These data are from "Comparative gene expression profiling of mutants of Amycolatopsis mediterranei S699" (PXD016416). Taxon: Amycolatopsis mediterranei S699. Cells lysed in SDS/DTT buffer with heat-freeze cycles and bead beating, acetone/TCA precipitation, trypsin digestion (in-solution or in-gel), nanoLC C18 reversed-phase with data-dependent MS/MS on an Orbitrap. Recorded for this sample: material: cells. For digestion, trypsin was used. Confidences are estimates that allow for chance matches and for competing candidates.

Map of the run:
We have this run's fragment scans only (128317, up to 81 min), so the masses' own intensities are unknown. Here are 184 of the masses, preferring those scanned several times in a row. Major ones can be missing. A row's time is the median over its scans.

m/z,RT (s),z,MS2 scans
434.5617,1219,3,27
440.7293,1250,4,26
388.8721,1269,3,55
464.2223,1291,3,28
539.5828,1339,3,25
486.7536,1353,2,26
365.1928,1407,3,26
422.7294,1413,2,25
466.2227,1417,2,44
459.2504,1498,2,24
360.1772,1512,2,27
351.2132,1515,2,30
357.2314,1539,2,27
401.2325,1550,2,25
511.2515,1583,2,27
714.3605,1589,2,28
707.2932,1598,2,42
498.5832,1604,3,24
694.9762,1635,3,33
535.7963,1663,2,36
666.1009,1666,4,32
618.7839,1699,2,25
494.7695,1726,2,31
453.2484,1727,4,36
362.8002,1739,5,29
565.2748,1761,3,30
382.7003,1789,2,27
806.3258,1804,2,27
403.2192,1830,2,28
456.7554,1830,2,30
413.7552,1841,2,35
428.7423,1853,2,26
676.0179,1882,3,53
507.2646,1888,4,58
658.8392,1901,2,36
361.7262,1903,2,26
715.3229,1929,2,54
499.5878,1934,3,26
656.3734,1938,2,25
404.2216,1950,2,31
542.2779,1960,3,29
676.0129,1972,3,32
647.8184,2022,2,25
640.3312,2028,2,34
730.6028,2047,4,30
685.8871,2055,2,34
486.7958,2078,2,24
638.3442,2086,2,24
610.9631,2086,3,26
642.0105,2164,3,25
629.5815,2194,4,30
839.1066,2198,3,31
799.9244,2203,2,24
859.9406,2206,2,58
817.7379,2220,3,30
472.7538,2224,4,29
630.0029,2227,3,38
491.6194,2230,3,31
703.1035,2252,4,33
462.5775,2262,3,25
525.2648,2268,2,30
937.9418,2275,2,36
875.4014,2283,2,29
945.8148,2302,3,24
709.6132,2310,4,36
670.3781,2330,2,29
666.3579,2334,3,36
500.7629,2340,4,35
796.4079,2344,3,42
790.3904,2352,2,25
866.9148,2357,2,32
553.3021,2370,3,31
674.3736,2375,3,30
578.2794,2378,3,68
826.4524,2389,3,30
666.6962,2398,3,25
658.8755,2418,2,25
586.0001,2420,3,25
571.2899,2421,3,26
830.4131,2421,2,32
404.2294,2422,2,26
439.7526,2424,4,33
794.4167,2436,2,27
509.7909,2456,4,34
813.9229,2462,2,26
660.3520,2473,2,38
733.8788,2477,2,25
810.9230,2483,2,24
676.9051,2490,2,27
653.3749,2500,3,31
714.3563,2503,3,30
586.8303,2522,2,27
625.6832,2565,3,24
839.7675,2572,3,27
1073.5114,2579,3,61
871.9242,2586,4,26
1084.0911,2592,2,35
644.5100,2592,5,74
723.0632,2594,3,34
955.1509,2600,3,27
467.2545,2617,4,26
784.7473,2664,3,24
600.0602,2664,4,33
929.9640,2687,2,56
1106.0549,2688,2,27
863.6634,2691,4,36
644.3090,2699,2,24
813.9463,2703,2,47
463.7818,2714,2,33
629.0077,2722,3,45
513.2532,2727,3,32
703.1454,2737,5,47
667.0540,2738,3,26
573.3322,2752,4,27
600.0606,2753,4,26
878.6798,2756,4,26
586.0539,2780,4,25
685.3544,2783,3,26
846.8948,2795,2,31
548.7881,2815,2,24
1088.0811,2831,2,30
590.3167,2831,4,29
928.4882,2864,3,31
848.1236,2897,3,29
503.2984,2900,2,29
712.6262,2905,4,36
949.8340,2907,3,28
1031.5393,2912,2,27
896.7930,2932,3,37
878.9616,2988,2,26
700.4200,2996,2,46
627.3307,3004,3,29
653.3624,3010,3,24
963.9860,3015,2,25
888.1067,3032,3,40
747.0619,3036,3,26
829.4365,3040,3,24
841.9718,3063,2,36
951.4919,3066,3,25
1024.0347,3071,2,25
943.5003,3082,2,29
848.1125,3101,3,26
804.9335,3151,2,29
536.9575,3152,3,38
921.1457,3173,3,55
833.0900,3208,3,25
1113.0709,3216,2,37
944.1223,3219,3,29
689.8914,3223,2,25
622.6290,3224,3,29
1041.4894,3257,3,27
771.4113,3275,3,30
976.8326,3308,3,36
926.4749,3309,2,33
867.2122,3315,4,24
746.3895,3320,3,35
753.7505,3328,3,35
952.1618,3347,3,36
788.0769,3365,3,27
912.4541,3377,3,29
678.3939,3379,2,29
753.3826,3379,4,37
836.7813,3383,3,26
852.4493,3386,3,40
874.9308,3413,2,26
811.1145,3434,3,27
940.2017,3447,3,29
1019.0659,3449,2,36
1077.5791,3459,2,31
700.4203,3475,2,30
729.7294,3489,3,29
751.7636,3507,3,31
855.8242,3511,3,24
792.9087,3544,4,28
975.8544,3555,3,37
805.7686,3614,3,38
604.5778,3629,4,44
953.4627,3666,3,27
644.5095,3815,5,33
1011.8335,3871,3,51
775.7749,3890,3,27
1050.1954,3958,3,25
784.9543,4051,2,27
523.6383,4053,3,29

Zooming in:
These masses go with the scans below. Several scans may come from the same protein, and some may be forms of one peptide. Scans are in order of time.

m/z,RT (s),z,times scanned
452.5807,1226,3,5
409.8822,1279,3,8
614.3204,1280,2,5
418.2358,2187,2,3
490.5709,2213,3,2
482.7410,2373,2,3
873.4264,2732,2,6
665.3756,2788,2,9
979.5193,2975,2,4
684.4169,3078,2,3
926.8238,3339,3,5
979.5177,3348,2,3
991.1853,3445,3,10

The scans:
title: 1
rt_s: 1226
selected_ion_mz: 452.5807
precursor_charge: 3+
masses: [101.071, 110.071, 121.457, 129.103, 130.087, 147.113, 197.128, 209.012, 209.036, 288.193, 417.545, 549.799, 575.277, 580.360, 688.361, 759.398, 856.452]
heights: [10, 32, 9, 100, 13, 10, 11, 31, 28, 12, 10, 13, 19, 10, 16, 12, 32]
Proposed peptide: KENKPALDNAQK
Confidence: 0.99
From: Ribosome-binding ATPase YchF (ychF, A0A9R0P5J1)
Peak assignments: imm Q 101.071; y1-18 129.103; y1-17 130.087; y1 147.113; y10(2+) 549.799; y5 575.277; y6 688.361; y7 759.398; y8 856.452

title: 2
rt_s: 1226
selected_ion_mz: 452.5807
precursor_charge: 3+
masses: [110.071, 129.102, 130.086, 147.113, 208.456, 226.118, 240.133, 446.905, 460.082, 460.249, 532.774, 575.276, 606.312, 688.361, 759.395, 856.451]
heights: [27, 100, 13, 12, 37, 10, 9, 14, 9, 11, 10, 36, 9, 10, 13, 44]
The same precursor as scan 1 and at about the same time. Recurring here: that scan's y1, y5, y6, y7 and y8.
Proposed peptide: KENKPALDNAQK
Confidence: 0.99
From: Ribosome-binding ATPase YchF (ychF, A0A9R0P5J1)
Peak assignments: y1-18 129.102; y1-17 130.086; y1 147.113; b2-18 240.133; prec-17(3+) 446.905; y4 460.249; b10-17(2+) 532.774; y5 575.276; y6 688.361; y7 759.395; y8 856.451

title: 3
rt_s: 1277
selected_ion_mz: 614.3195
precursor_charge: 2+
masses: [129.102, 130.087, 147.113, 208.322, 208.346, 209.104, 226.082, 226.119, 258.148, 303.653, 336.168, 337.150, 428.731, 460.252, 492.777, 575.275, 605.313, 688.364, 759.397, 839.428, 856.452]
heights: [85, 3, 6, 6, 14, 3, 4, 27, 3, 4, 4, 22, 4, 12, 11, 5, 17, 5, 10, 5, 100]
Compared with scan 1, this peptide measures about 128.10 Da lighter. The peaks in common include that scan's y1, y5, y6, y7 and y8.
Proposed peptide: ENKPALDNAQK
Confidence: 0.99
From: Ribosome-binding ATPase YchF (ychF, A0A9R0P5J1)
Peak assignments: y1-18 129.102; y1-17 130.087; y1 147.113; b2-18 226.082; y2-17 258.148; y6-17(2+) 336.168; y8(2+) 428.731; y4 460.252; y9(2+) 492.777; y5 575.275; prec-18(2+) 605.313; y6 688.364; y7 759.397; y8-17 839.428; y8 856.452

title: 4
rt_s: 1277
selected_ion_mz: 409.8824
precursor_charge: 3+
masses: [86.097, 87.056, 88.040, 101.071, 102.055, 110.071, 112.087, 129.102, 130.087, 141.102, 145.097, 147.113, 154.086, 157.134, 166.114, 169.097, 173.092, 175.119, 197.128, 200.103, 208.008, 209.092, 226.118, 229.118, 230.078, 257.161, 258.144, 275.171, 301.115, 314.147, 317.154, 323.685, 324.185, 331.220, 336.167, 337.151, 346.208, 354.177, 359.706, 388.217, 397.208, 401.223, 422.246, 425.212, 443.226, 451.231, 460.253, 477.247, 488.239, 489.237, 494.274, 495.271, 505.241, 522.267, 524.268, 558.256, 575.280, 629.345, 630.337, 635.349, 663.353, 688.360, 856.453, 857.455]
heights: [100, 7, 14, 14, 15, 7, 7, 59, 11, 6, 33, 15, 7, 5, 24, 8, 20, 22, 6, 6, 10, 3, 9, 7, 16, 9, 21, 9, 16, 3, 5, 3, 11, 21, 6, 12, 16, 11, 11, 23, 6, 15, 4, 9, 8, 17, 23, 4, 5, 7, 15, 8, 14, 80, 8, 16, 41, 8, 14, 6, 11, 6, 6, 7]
The same neutral mass as scan 3, at another charge and at about the same time. The peaks in common include that scan's y1, y4, y5, y6 and y8.
Proposed peptide: ENKPALDNAQK
Confidence: 0.99
From: Ribosome-binding ATPase YchF (ychF, A0A9R0P5J1)
Peak assignments: imm L/I 86.097; imm N 87.056; imm D 88.040; imm Q 101.071; a1 102.055; y1-18 129.102; y1-17 130.087; int PA-28 141.102; y1 147.113; int PA 169.097; int AQ 200.103; b4-18(2+) 226.118; int LD 229.118; int DN 230.078; y2-18 257.161; y2-17 258.144; y2 275.171; int DNA 301.115; int NAQ 314.147; y6-17(2+) 336.167; y3 346.208; b3-18 354.177; int PALD 397.208; y4-17 443.226; b4-18 451.231; y4 460.253; b5-18 522.267; y5-17 558.256; y5 575.280; b6-18 635.349; y6 688.360; y8 856.453; y8 13C 857.455

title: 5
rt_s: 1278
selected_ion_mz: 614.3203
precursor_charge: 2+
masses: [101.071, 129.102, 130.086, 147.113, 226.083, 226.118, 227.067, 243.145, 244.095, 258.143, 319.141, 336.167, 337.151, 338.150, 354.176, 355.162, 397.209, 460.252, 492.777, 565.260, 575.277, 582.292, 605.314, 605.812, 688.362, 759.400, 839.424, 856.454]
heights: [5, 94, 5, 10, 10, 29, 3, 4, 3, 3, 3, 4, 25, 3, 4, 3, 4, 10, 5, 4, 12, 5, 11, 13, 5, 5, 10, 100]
Same neutral mass as scan 4, in a different charge state and at about the same time. Shared peaks include that scan's y1, y4, y5, y6 and y8.
Proposed peptide: ENKPALDNAQK
Confidence: 0.99
From: Ribosome-binding ATPase YchF (ychF, A0A9R0P5J1)
Peak assignments: imm Q 101.071; y1-18 129.102; y1-17 130.086; y1 147.113; b2-18 226.083; b2-17 227.067; int NK 243.145; b2 244.095; y2-17 258.143; b3-18 354.176; b3-17 355.162; int PALD 397.209; y4 460.252; y9(2+) 492.777; y5 575.277; int PALDNA 582.292; prec-18(2+) 605.314; prec-17(2+) 605.812; y6 688.362; y7 759.400; y8-17 839.424; y8 856.454

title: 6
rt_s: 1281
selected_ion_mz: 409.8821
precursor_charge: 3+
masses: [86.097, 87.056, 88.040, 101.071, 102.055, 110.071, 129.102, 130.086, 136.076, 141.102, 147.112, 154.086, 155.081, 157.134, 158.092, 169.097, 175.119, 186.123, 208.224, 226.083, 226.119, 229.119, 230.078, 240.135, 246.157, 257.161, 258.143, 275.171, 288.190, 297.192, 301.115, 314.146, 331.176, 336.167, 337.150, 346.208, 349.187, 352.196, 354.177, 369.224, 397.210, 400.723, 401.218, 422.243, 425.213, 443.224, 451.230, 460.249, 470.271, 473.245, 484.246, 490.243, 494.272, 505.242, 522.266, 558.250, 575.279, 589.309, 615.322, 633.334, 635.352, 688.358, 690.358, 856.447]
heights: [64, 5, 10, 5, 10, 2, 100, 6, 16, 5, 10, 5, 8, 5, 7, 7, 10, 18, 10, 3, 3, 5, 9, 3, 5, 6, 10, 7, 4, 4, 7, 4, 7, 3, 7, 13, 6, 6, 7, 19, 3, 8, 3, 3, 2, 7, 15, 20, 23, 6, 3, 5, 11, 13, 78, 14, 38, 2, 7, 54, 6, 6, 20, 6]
Same neutral mass as scan 3, in a different charge state and at about the same time. The peaks in common include that scan's y1, y4, y5, y6 and y8.
Proposed peptide: ENKPALDNAQK
Confidence: 0.99
From: Ribosome-binding ATPase YchF (ychF, A0A9R0P5J1)
Peak assignments: imm L/I 86.097; imm N 87.056; imm D 88.040; imm Q 101.071; a1 102.055; y1-18 129.102; y1-17 130.086; int PA-28 141.102; y1 147.112; int PA 169.097; b2-18 226.083; b4-18(2+) 226.119; int LD 229.119; int DN 230.078; y2-18 257.161; y2-17 258.143; y2 275.171; int KPA 297.192; int DNA 301.115; int NAQ 314.146; y6-17(2+) 336.167; y3 346.208; b3-18 354.177; int PALD 397.210; y4-17 443.224; b4-18 451.230; y4 460.249; b5-18 522.266; y5-17 558.250; y5 575.279; b6-18 635.352; y6 688.358; y8 856.447

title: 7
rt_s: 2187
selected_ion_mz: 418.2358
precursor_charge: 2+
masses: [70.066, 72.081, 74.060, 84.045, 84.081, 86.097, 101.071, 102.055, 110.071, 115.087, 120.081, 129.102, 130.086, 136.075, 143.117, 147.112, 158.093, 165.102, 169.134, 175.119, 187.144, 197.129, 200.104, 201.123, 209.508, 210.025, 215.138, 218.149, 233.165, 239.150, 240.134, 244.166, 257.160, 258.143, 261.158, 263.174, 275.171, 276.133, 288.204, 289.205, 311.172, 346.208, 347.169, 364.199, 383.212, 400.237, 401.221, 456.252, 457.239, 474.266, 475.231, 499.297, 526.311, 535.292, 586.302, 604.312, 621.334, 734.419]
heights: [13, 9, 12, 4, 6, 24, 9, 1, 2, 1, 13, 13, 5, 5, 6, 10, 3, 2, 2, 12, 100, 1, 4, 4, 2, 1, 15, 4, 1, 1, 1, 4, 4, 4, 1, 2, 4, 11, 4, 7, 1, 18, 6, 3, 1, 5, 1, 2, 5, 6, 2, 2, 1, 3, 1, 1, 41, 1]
Proposed peptide: TLFQAQK
Confidence: 0.99
From: Ribosome-binding ATPase YchF (ychF, A0A9R0P5J1)
Peak assignments: a1 74.060; imm Q-17 84.045; imm K-17 84.081; imm L/I 86.097; imm Q 101.071; imm F 120.081; y1-18 129.102; y1-17 130.086; y1 147.112; a2 187.144; b2-18 197.129; int QA 200.104; b2 215.138; int LF-28 233.165; y2-18 257.160; y2-17 258.143; int LF 261.158; y2 275.171; int FQ 276.133; y5(2+) 311.172; y3 346.208; int FQA 347.169; y4-18 456.252; y4-17 457.239; y4 474.266; int FQAQ 475.231; y5-17 604.312; y5 621.334; y6 734.419

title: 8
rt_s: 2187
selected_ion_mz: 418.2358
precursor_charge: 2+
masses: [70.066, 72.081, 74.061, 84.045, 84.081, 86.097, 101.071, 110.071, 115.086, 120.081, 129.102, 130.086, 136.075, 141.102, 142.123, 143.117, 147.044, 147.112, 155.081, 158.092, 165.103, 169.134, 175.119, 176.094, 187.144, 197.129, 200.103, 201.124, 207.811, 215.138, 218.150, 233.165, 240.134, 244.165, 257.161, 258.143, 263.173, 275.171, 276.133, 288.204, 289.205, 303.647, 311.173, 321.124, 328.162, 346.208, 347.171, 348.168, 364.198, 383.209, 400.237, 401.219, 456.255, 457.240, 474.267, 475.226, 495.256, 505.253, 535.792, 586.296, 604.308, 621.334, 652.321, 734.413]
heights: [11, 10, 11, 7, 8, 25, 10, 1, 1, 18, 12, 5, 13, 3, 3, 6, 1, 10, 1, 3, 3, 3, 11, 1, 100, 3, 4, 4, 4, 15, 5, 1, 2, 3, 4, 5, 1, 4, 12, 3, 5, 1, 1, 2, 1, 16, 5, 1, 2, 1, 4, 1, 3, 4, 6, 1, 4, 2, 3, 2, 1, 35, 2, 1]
The same precursor as scan 7 and at about the same time. Shared peaks include scan 7's b2, y1, y2, y3, y4, y5, y5(2+) and y6.
Proposed peptide: TLFQAQK
Confidence: 0.99
From: Ribosome-binding ATPase YchF (ychF, A0A9R0P5J1)
Peak assignments: a1 74.061; imm Q-17 84.045; imm K-17 84.081; imm L/I 86.097; imm Q 101.071; imm F 120.081; y1-18 129.102; y1-17 130.086; y1 147.112; a2 187.144; b2-18 197.129; int QA 200.103; b2 215.138; y2-18 257.161; y2-17 258.143; y2 275.171; int FQ 276.133; y5(2+) 311.173; int QAQ 328.162; y3 346.208; int FQA 347.171; y4-18 456.255; y4-17 457.240; y4 474.267; int FQAQ 475.226; y5-17 604.308; y5 621.334; y6 734.413

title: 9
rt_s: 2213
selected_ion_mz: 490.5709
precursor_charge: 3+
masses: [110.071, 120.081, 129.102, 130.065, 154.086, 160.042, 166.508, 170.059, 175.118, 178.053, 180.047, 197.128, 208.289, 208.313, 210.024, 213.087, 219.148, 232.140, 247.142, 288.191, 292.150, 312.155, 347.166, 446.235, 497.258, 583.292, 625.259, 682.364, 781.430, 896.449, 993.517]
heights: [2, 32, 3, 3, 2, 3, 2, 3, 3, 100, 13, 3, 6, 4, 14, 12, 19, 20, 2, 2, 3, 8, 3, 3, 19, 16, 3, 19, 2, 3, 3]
Proposed peptide: VFDDPDVVHVDGR
Confidence: 0.99
From: Ribosome-binding ATPase YchF (ychF, A0A9R0P5J1)
Peak assignments: imm H 110.071; imm F 120.081; y1 175.118; int DP 213.087; a2 219.148; y2 232.140; b2 247.142; y5(2+) 292.150; int PDV 312.155; y3 347.166; y4 446.235; y9(2+) 497.258; y5 583.292; y6 682.364; y7 781.430; y8 896.449; y9 993.517

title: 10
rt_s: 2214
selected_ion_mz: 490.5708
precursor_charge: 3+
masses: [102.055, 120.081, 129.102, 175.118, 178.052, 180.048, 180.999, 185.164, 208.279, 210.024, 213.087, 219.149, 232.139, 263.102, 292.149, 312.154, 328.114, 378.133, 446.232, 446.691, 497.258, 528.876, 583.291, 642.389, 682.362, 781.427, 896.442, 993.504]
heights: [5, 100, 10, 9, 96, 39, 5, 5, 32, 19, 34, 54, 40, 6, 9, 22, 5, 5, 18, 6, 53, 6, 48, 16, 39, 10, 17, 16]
The same precursor as scan 9 and at about the same time. The peaks in common include that scan's y2, y4, y5, y5(2+), y6, y7, y9 and y9(2+).
Proposed peptide: VFDDPDVVHVDGR
Confidence: 0.99
From: Ribosome-binding ATPase YchF (ychF, A0A9R0P5J1)
Peak assignments: imm F 120.081; y1 175.118; int DP 213.087; a2 219.149; y2 232.139; int FD 263.102; y5(2+) 292.149; int PDV 312.154; int DDP 328.114; y4 446.232; y9(2+) 497.258; y5 583.291; y6 682.362; y7 781.427; y9 993.504

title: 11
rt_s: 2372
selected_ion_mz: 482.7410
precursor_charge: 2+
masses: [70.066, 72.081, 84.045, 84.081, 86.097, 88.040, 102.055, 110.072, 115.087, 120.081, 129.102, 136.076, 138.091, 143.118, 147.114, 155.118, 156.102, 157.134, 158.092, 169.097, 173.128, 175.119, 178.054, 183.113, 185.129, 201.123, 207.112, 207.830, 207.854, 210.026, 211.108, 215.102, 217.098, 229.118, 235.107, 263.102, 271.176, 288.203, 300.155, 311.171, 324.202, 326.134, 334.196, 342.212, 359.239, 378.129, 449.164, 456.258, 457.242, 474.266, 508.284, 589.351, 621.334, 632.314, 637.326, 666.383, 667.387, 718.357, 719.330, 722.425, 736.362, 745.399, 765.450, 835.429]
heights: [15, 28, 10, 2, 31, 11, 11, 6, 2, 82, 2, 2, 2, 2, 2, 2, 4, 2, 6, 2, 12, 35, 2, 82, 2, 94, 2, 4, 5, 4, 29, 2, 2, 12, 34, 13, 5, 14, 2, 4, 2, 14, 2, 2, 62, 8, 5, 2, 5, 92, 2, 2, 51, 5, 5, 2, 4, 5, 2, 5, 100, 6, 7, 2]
Proposed peptide: EVDFDALR
Confidence: 0.99
From: Ribosome-binding ATPase YchF (ychF, A0A9R0P5J1)
Peak assignments: imm V 72.081; imm E-18 84.045; imm L/I 86.097; imm D 88.040; a1 102.055; imm F 120.081; int AL-28 157.134; y1-17 158.092; y1 175.119; int AL 185.129; a2 201.123; b2-18 211.108; int VD 215.102; b2 229.118; int DF-28 235.107; int DF 263.102; y2-17 271.176; y2 288.203; int DAL 300.155; y5(2+) 311.171; b3-18 326.134; y3-17 342.212; y3 359.239; int DFD 378.129; int DFDA 449.164; y4-18 456.258; y4-17 457.242; y4 474.266; y5 621.334; y6-18 718.357; y6-17 719.330; y6 736.362; y7 835.429

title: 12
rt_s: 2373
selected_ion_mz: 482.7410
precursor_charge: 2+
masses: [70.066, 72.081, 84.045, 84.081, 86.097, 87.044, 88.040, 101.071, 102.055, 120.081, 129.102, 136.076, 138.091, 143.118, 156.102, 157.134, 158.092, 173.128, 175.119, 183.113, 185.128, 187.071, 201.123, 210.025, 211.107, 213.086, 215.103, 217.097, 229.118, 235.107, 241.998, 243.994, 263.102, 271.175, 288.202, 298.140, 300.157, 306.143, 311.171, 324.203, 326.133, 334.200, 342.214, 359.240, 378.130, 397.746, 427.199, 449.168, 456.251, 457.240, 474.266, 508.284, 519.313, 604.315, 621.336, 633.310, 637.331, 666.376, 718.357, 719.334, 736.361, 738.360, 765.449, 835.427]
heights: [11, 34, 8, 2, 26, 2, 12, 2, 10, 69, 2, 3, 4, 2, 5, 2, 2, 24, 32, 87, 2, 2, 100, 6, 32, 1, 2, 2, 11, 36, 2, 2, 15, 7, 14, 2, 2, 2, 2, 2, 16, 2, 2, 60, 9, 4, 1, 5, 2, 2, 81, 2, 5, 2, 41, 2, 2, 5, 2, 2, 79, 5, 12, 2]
Same precursor as scan 11 and at about the same time. Shared peaks include that scan's y1, y2, y3, y4, y5, y5(2+), y6 and y7.
Proposed peptide: EVDFDALR
Confidence: 0.99
From: Ribosome-binding ATPase YchF (ychF, A0A9R0P5J1)
Peak assignments: imm V 72.081; imm E-18 84.045; imm L/I 86.097; imm D 88.040; a1 102.055; imm F 120.081; int AL-28 157.134; y1-17 158.092; y1 175.119; int AL 185.128; int DA 187.071; a2 201.123; b2-18 211.107; int VD 215.103; b2 229.118; int DF-28 235.107; int DF 263.102; y2-17 271.175; y2 288.202; int DAL 300.157; y5(2+) 311.171; b3-18 326.133; y3-17 342.214; y3 359.240; int DFD 378.130; int DFDA 449.168; y4-18 456.251; y4-17 457.240; y4 474.266; y5 621.336; y6-18 718.357; y6-17 719.334; y6 736.361; y7 835.427

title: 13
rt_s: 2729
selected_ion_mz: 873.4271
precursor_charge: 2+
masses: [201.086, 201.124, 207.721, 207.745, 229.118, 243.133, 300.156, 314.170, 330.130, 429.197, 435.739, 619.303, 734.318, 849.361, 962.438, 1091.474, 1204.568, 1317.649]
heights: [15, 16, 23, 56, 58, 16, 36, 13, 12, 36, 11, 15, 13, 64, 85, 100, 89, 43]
Proposed peptide: VEAELLELDDEESVR
Confidence: 0.99
From: Ribosome-binding ATPase YchF (ychF, A0A9R0P5J1)
Peak assignments: int EA 201.086; a2 201.124; b2 229.118; int EL 243.133; b3 300.156; int AEL 314.170; int EAE 330.130; b4 429.197; y5 619.303; y7 849.361; y8 962.438; y9 1091.474; y10 1204.568; y11 1317.649

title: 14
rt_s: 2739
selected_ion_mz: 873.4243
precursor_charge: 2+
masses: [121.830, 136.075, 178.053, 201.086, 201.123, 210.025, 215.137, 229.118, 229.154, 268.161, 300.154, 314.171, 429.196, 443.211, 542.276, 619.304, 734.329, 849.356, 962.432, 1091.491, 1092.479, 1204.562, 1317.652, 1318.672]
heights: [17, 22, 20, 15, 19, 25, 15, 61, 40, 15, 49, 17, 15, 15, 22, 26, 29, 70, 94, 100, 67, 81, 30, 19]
Same precursor as scan 13 and at about the same time. Shared peaks include scan 13's b3, b4, y5, y7, y8, y9, y10 and y11.
Proposed peptide: VEAELLELDDEESVR
Confidence: 0.99
From: Ribosome-binding ATPase YchF (ychF, A0A9R0P5J1)
Peak assignments: int EA 201.086; a2 201.123; b2 229.118; b3 300.154; int AEL 314.171; b4 429.196; int EAEL 443.211; b5 542.276; y5 619.304; y6 734.329; y7 849.356; y8 962.432; y9 1091.491; y10 1204.562; y11 1317.652

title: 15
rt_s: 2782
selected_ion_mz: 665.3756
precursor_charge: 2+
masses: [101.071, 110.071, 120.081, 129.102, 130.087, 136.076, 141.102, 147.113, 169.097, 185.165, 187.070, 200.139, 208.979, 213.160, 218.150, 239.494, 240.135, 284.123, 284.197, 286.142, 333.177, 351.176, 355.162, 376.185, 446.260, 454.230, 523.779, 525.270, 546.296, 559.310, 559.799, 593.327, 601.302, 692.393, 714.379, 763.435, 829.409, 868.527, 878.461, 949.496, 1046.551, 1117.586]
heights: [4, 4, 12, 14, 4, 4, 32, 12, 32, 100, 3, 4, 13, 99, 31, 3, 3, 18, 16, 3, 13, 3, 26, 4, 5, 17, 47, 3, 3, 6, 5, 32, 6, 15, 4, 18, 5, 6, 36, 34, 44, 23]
Proposed peptide: LVAPADAVFLDAK
Confidence: 0.99
From: Ribosome-binding ATPase YchF (ychF, A0A9R0P5J1)
Peak assignments: imm F 120.081; y1-18 129.102; y1-17 130.087; int AP-28 141.102; y1 147.113; int AP 169.097; a2 185.165; int AD 187.070; y2-18 200.139; b2 213.160; y2 218.150; int APA 240.135; int PAD 284.123; b3 284.197; y3 333.177; int APAD 355.162; int FLD 376.185; y4 446.260; int PADAV 454.230; y10(2+) 523.779; y5 593.327; y6 692.393; y7 763.435; y8 878.461; y9 949.496; y10 1046.551; y11 1117.586

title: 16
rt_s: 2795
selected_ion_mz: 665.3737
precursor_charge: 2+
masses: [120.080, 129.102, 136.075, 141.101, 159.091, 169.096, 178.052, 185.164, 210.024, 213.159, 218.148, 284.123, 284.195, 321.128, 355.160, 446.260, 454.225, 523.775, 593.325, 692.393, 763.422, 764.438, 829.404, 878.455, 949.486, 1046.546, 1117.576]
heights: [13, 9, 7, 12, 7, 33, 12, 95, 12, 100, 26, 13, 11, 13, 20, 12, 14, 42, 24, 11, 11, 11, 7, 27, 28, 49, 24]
The same precursor as scan 15 and at about the same time. Shared peaks include scan 15's y5, y6, y7, y8, y9, y10, y10(2+) and y11.
Proposed peptide: LVAPADAVFLDAK
Confidence: 0.99
From: Ribosome-binding ATPase YchF (ychF, A0A9R0P5J1)
Peak assignments: imm F 120.080; y1-18 129.102; int AP-28 141.101; int AP 169.096; a2 185.164; b2 213.159; y2 218.148; int PAD 284.123; b3 284.195; int APAD 355.160; y4 446.260; int PADAV 454.225; y10(2+) 523.775; y5 593.325; y6 692.393; y7 763.422; y8 878.455; y9 949.486; y10 1046.546; y11 1117.576

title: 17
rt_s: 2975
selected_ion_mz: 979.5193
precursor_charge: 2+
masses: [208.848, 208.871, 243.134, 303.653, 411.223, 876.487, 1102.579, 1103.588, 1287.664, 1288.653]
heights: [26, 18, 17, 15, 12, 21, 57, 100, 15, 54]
Proposed peptide: ELLESVGQPEPGLYSLAR
Confidence: 0.60
Could also be: none of these (0.40)
From: Ribosome-binding ATPase YchF (ychF, A0A9R0P5J1), if the peptide is right
Peak assignments: b2 243.134; y8 876.487; y10 1102.579; y12 1287.664

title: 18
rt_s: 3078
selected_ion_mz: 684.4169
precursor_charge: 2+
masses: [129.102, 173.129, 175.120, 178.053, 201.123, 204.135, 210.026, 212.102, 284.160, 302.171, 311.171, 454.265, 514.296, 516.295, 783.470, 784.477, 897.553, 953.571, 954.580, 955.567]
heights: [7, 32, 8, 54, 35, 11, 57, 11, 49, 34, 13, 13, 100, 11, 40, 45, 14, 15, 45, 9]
Proposed peptide: SLTLGIVGLPNVGK
Confidence: 0.90
From: Ribosome-binding ATPase YchF (ychF, A0A9R0P5J1)
Peak assignments: y1-18 129.102; a2 173.129; b2 201.123; y2 204.135; int PN 212.102; b3-18 284.160; b3 302.171; int PNV 311.171; b5-18 454.265; y5 514.296; y8 783.470; y10 953.571

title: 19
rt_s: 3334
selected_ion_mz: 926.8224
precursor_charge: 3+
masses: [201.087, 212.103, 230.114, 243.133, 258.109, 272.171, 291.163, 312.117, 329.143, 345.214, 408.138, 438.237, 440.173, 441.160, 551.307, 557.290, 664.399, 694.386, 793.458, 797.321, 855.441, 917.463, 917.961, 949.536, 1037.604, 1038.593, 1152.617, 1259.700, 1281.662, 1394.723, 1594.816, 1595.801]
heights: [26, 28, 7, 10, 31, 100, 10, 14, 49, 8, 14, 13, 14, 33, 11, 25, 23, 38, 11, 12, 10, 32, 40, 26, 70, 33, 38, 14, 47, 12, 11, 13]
Proposed peptide: NDVLAANYPFATIEPNVGVVPLPDPR
Confidence: 0.60
Could also be: none of these (0.40)
From: Ribosome-binding ATPase YchF (ychF, A0A9R0P5J1), if the peptide is right
Peak assignments: y2 272.171; b3-17 312.117; b3 329.143; y6 694.386; y7 793.458; y9 949.536; y12 1259.700
Apparently also in the isolation window: QEAELEDPYILLFGSK, 2+, precursor 926.47. Ions: b2 258.109; y3 291.163; y6 664.399; y9 1037.604; y10 1152.617; y11 1281.662

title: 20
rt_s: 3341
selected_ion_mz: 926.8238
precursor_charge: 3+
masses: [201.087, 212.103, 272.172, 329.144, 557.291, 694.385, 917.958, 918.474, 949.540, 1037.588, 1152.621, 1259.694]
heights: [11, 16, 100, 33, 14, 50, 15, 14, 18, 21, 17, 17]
Proposed peptide: NDVLAANYPFATIEPNVGVVPLPDPR
Confidence: 0.60
Could also be: none of these (0.40)
From: Ribosome-binding ATPase YchF (ychF, A0A9R0P5J1), if the peptide is right
Peak assignments: int PN 212.103; y2 272.172; b3 329.144; y6 694.385; y9 949.540; y12 1259.694

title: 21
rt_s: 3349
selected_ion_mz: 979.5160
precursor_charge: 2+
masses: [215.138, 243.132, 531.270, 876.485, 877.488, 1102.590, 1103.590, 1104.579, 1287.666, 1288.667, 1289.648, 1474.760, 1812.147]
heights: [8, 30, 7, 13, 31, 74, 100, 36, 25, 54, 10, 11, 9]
Proposed peptide: ELLESVGQPEPGLYSLAR
Confidence: 0.60
Could also be: none of these (0.40)
From: Ribosome-binding ATPase YchF (ychF, A0A9R0P5J1), if the peptide is right
Peak assignments: a2 215.138; b2 243.132; y8 876.485; y10 1102.590; y10 13C 1103.590; y12 1287.666

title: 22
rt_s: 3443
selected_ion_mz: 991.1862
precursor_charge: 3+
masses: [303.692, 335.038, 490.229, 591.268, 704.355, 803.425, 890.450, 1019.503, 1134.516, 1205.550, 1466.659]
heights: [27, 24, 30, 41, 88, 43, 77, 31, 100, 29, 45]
Proposed peptide: ELSLLTTKPFLYVFNADESVLTDEAR
Confidence: 0.90
From: Ribosome-binding ATPase YchF (ychF, A0A9R0P5J1)
Peak assignments: y4 490.229; y5 591.268; y6 704.355; y7 803.425; y8 890.450; y9 1019.503; y10 1134.516; y11 1205.550; y13 1466.659

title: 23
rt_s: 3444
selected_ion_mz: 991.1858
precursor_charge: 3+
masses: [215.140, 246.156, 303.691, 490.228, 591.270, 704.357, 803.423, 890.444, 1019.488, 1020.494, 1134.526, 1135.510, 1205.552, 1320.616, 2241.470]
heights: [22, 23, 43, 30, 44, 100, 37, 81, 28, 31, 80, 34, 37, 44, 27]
The same precursor as scan 22 and at about the same time. Recurring here: that scan's y4, y5, y6, y7, y8, y9, y10 and y11.
Proposed peptide: ELSLLTTKPFLYVFNADESVLTDEAR
Confidence: 0.90
From: Ribosome-binding ATPase YchF (ychF, A0A9R0P5J1)
Peak assignments: a2 215.140; y2 246.156; y4 490.228; y5 591.270; y6 704.357; y7 803.423; y8 890.444; y9 1019.488; y9 13C 1020.494; y10 1134.526; y11 1205.552

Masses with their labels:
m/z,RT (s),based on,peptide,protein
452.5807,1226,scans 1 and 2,KENKPALDNAQK,ychF
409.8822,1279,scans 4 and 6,ENKPALDNAQK,ychF
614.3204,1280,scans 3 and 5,ENKPALDNAQK,ychF
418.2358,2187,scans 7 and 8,TLFQAQK,ychF
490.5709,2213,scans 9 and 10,VFDDPDVVHVDGR,ychF
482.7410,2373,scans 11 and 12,EVDFDALR,ychF
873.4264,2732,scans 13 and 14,VEAELLELDDEESVR,ychF
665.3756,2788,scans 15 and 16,LVAPADAVFLDAK,ychF
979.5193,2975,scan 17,ELLESVGQPEPGLYSLAR (uncertain),"ychF, if the peptide is right"
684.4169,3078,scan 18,SLTLGIVGLPNVGK,ychF
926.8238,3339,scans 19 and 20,NDVLAANYPFATIEPNVGVVPLPDPR (uncertain),"ychF, if the peptide is right"
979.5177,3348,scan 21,ELLESVGQPEPGLYSLAR (uncertain),"ychF, if the peptide is right"
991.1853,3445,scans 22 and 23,ELSLLTTKPFLYVFNADESVLTDEAR,ychF

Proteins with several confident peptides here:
- Scans 1, 2, 3, 4, 5, 6, 7, 8, 9, 10, 11, 12, 13, 14, 15, 16, 18, 22 and 23: 9 peptides of Ribosome-binding ATPase YchF (ychF, A0A9R0P5J1). These scans cover residues 2-15, 106-118, 155-166, 176-216 and 223-250 of its 360 residues. Scans 17, 19, 20 and 21 may belong here too.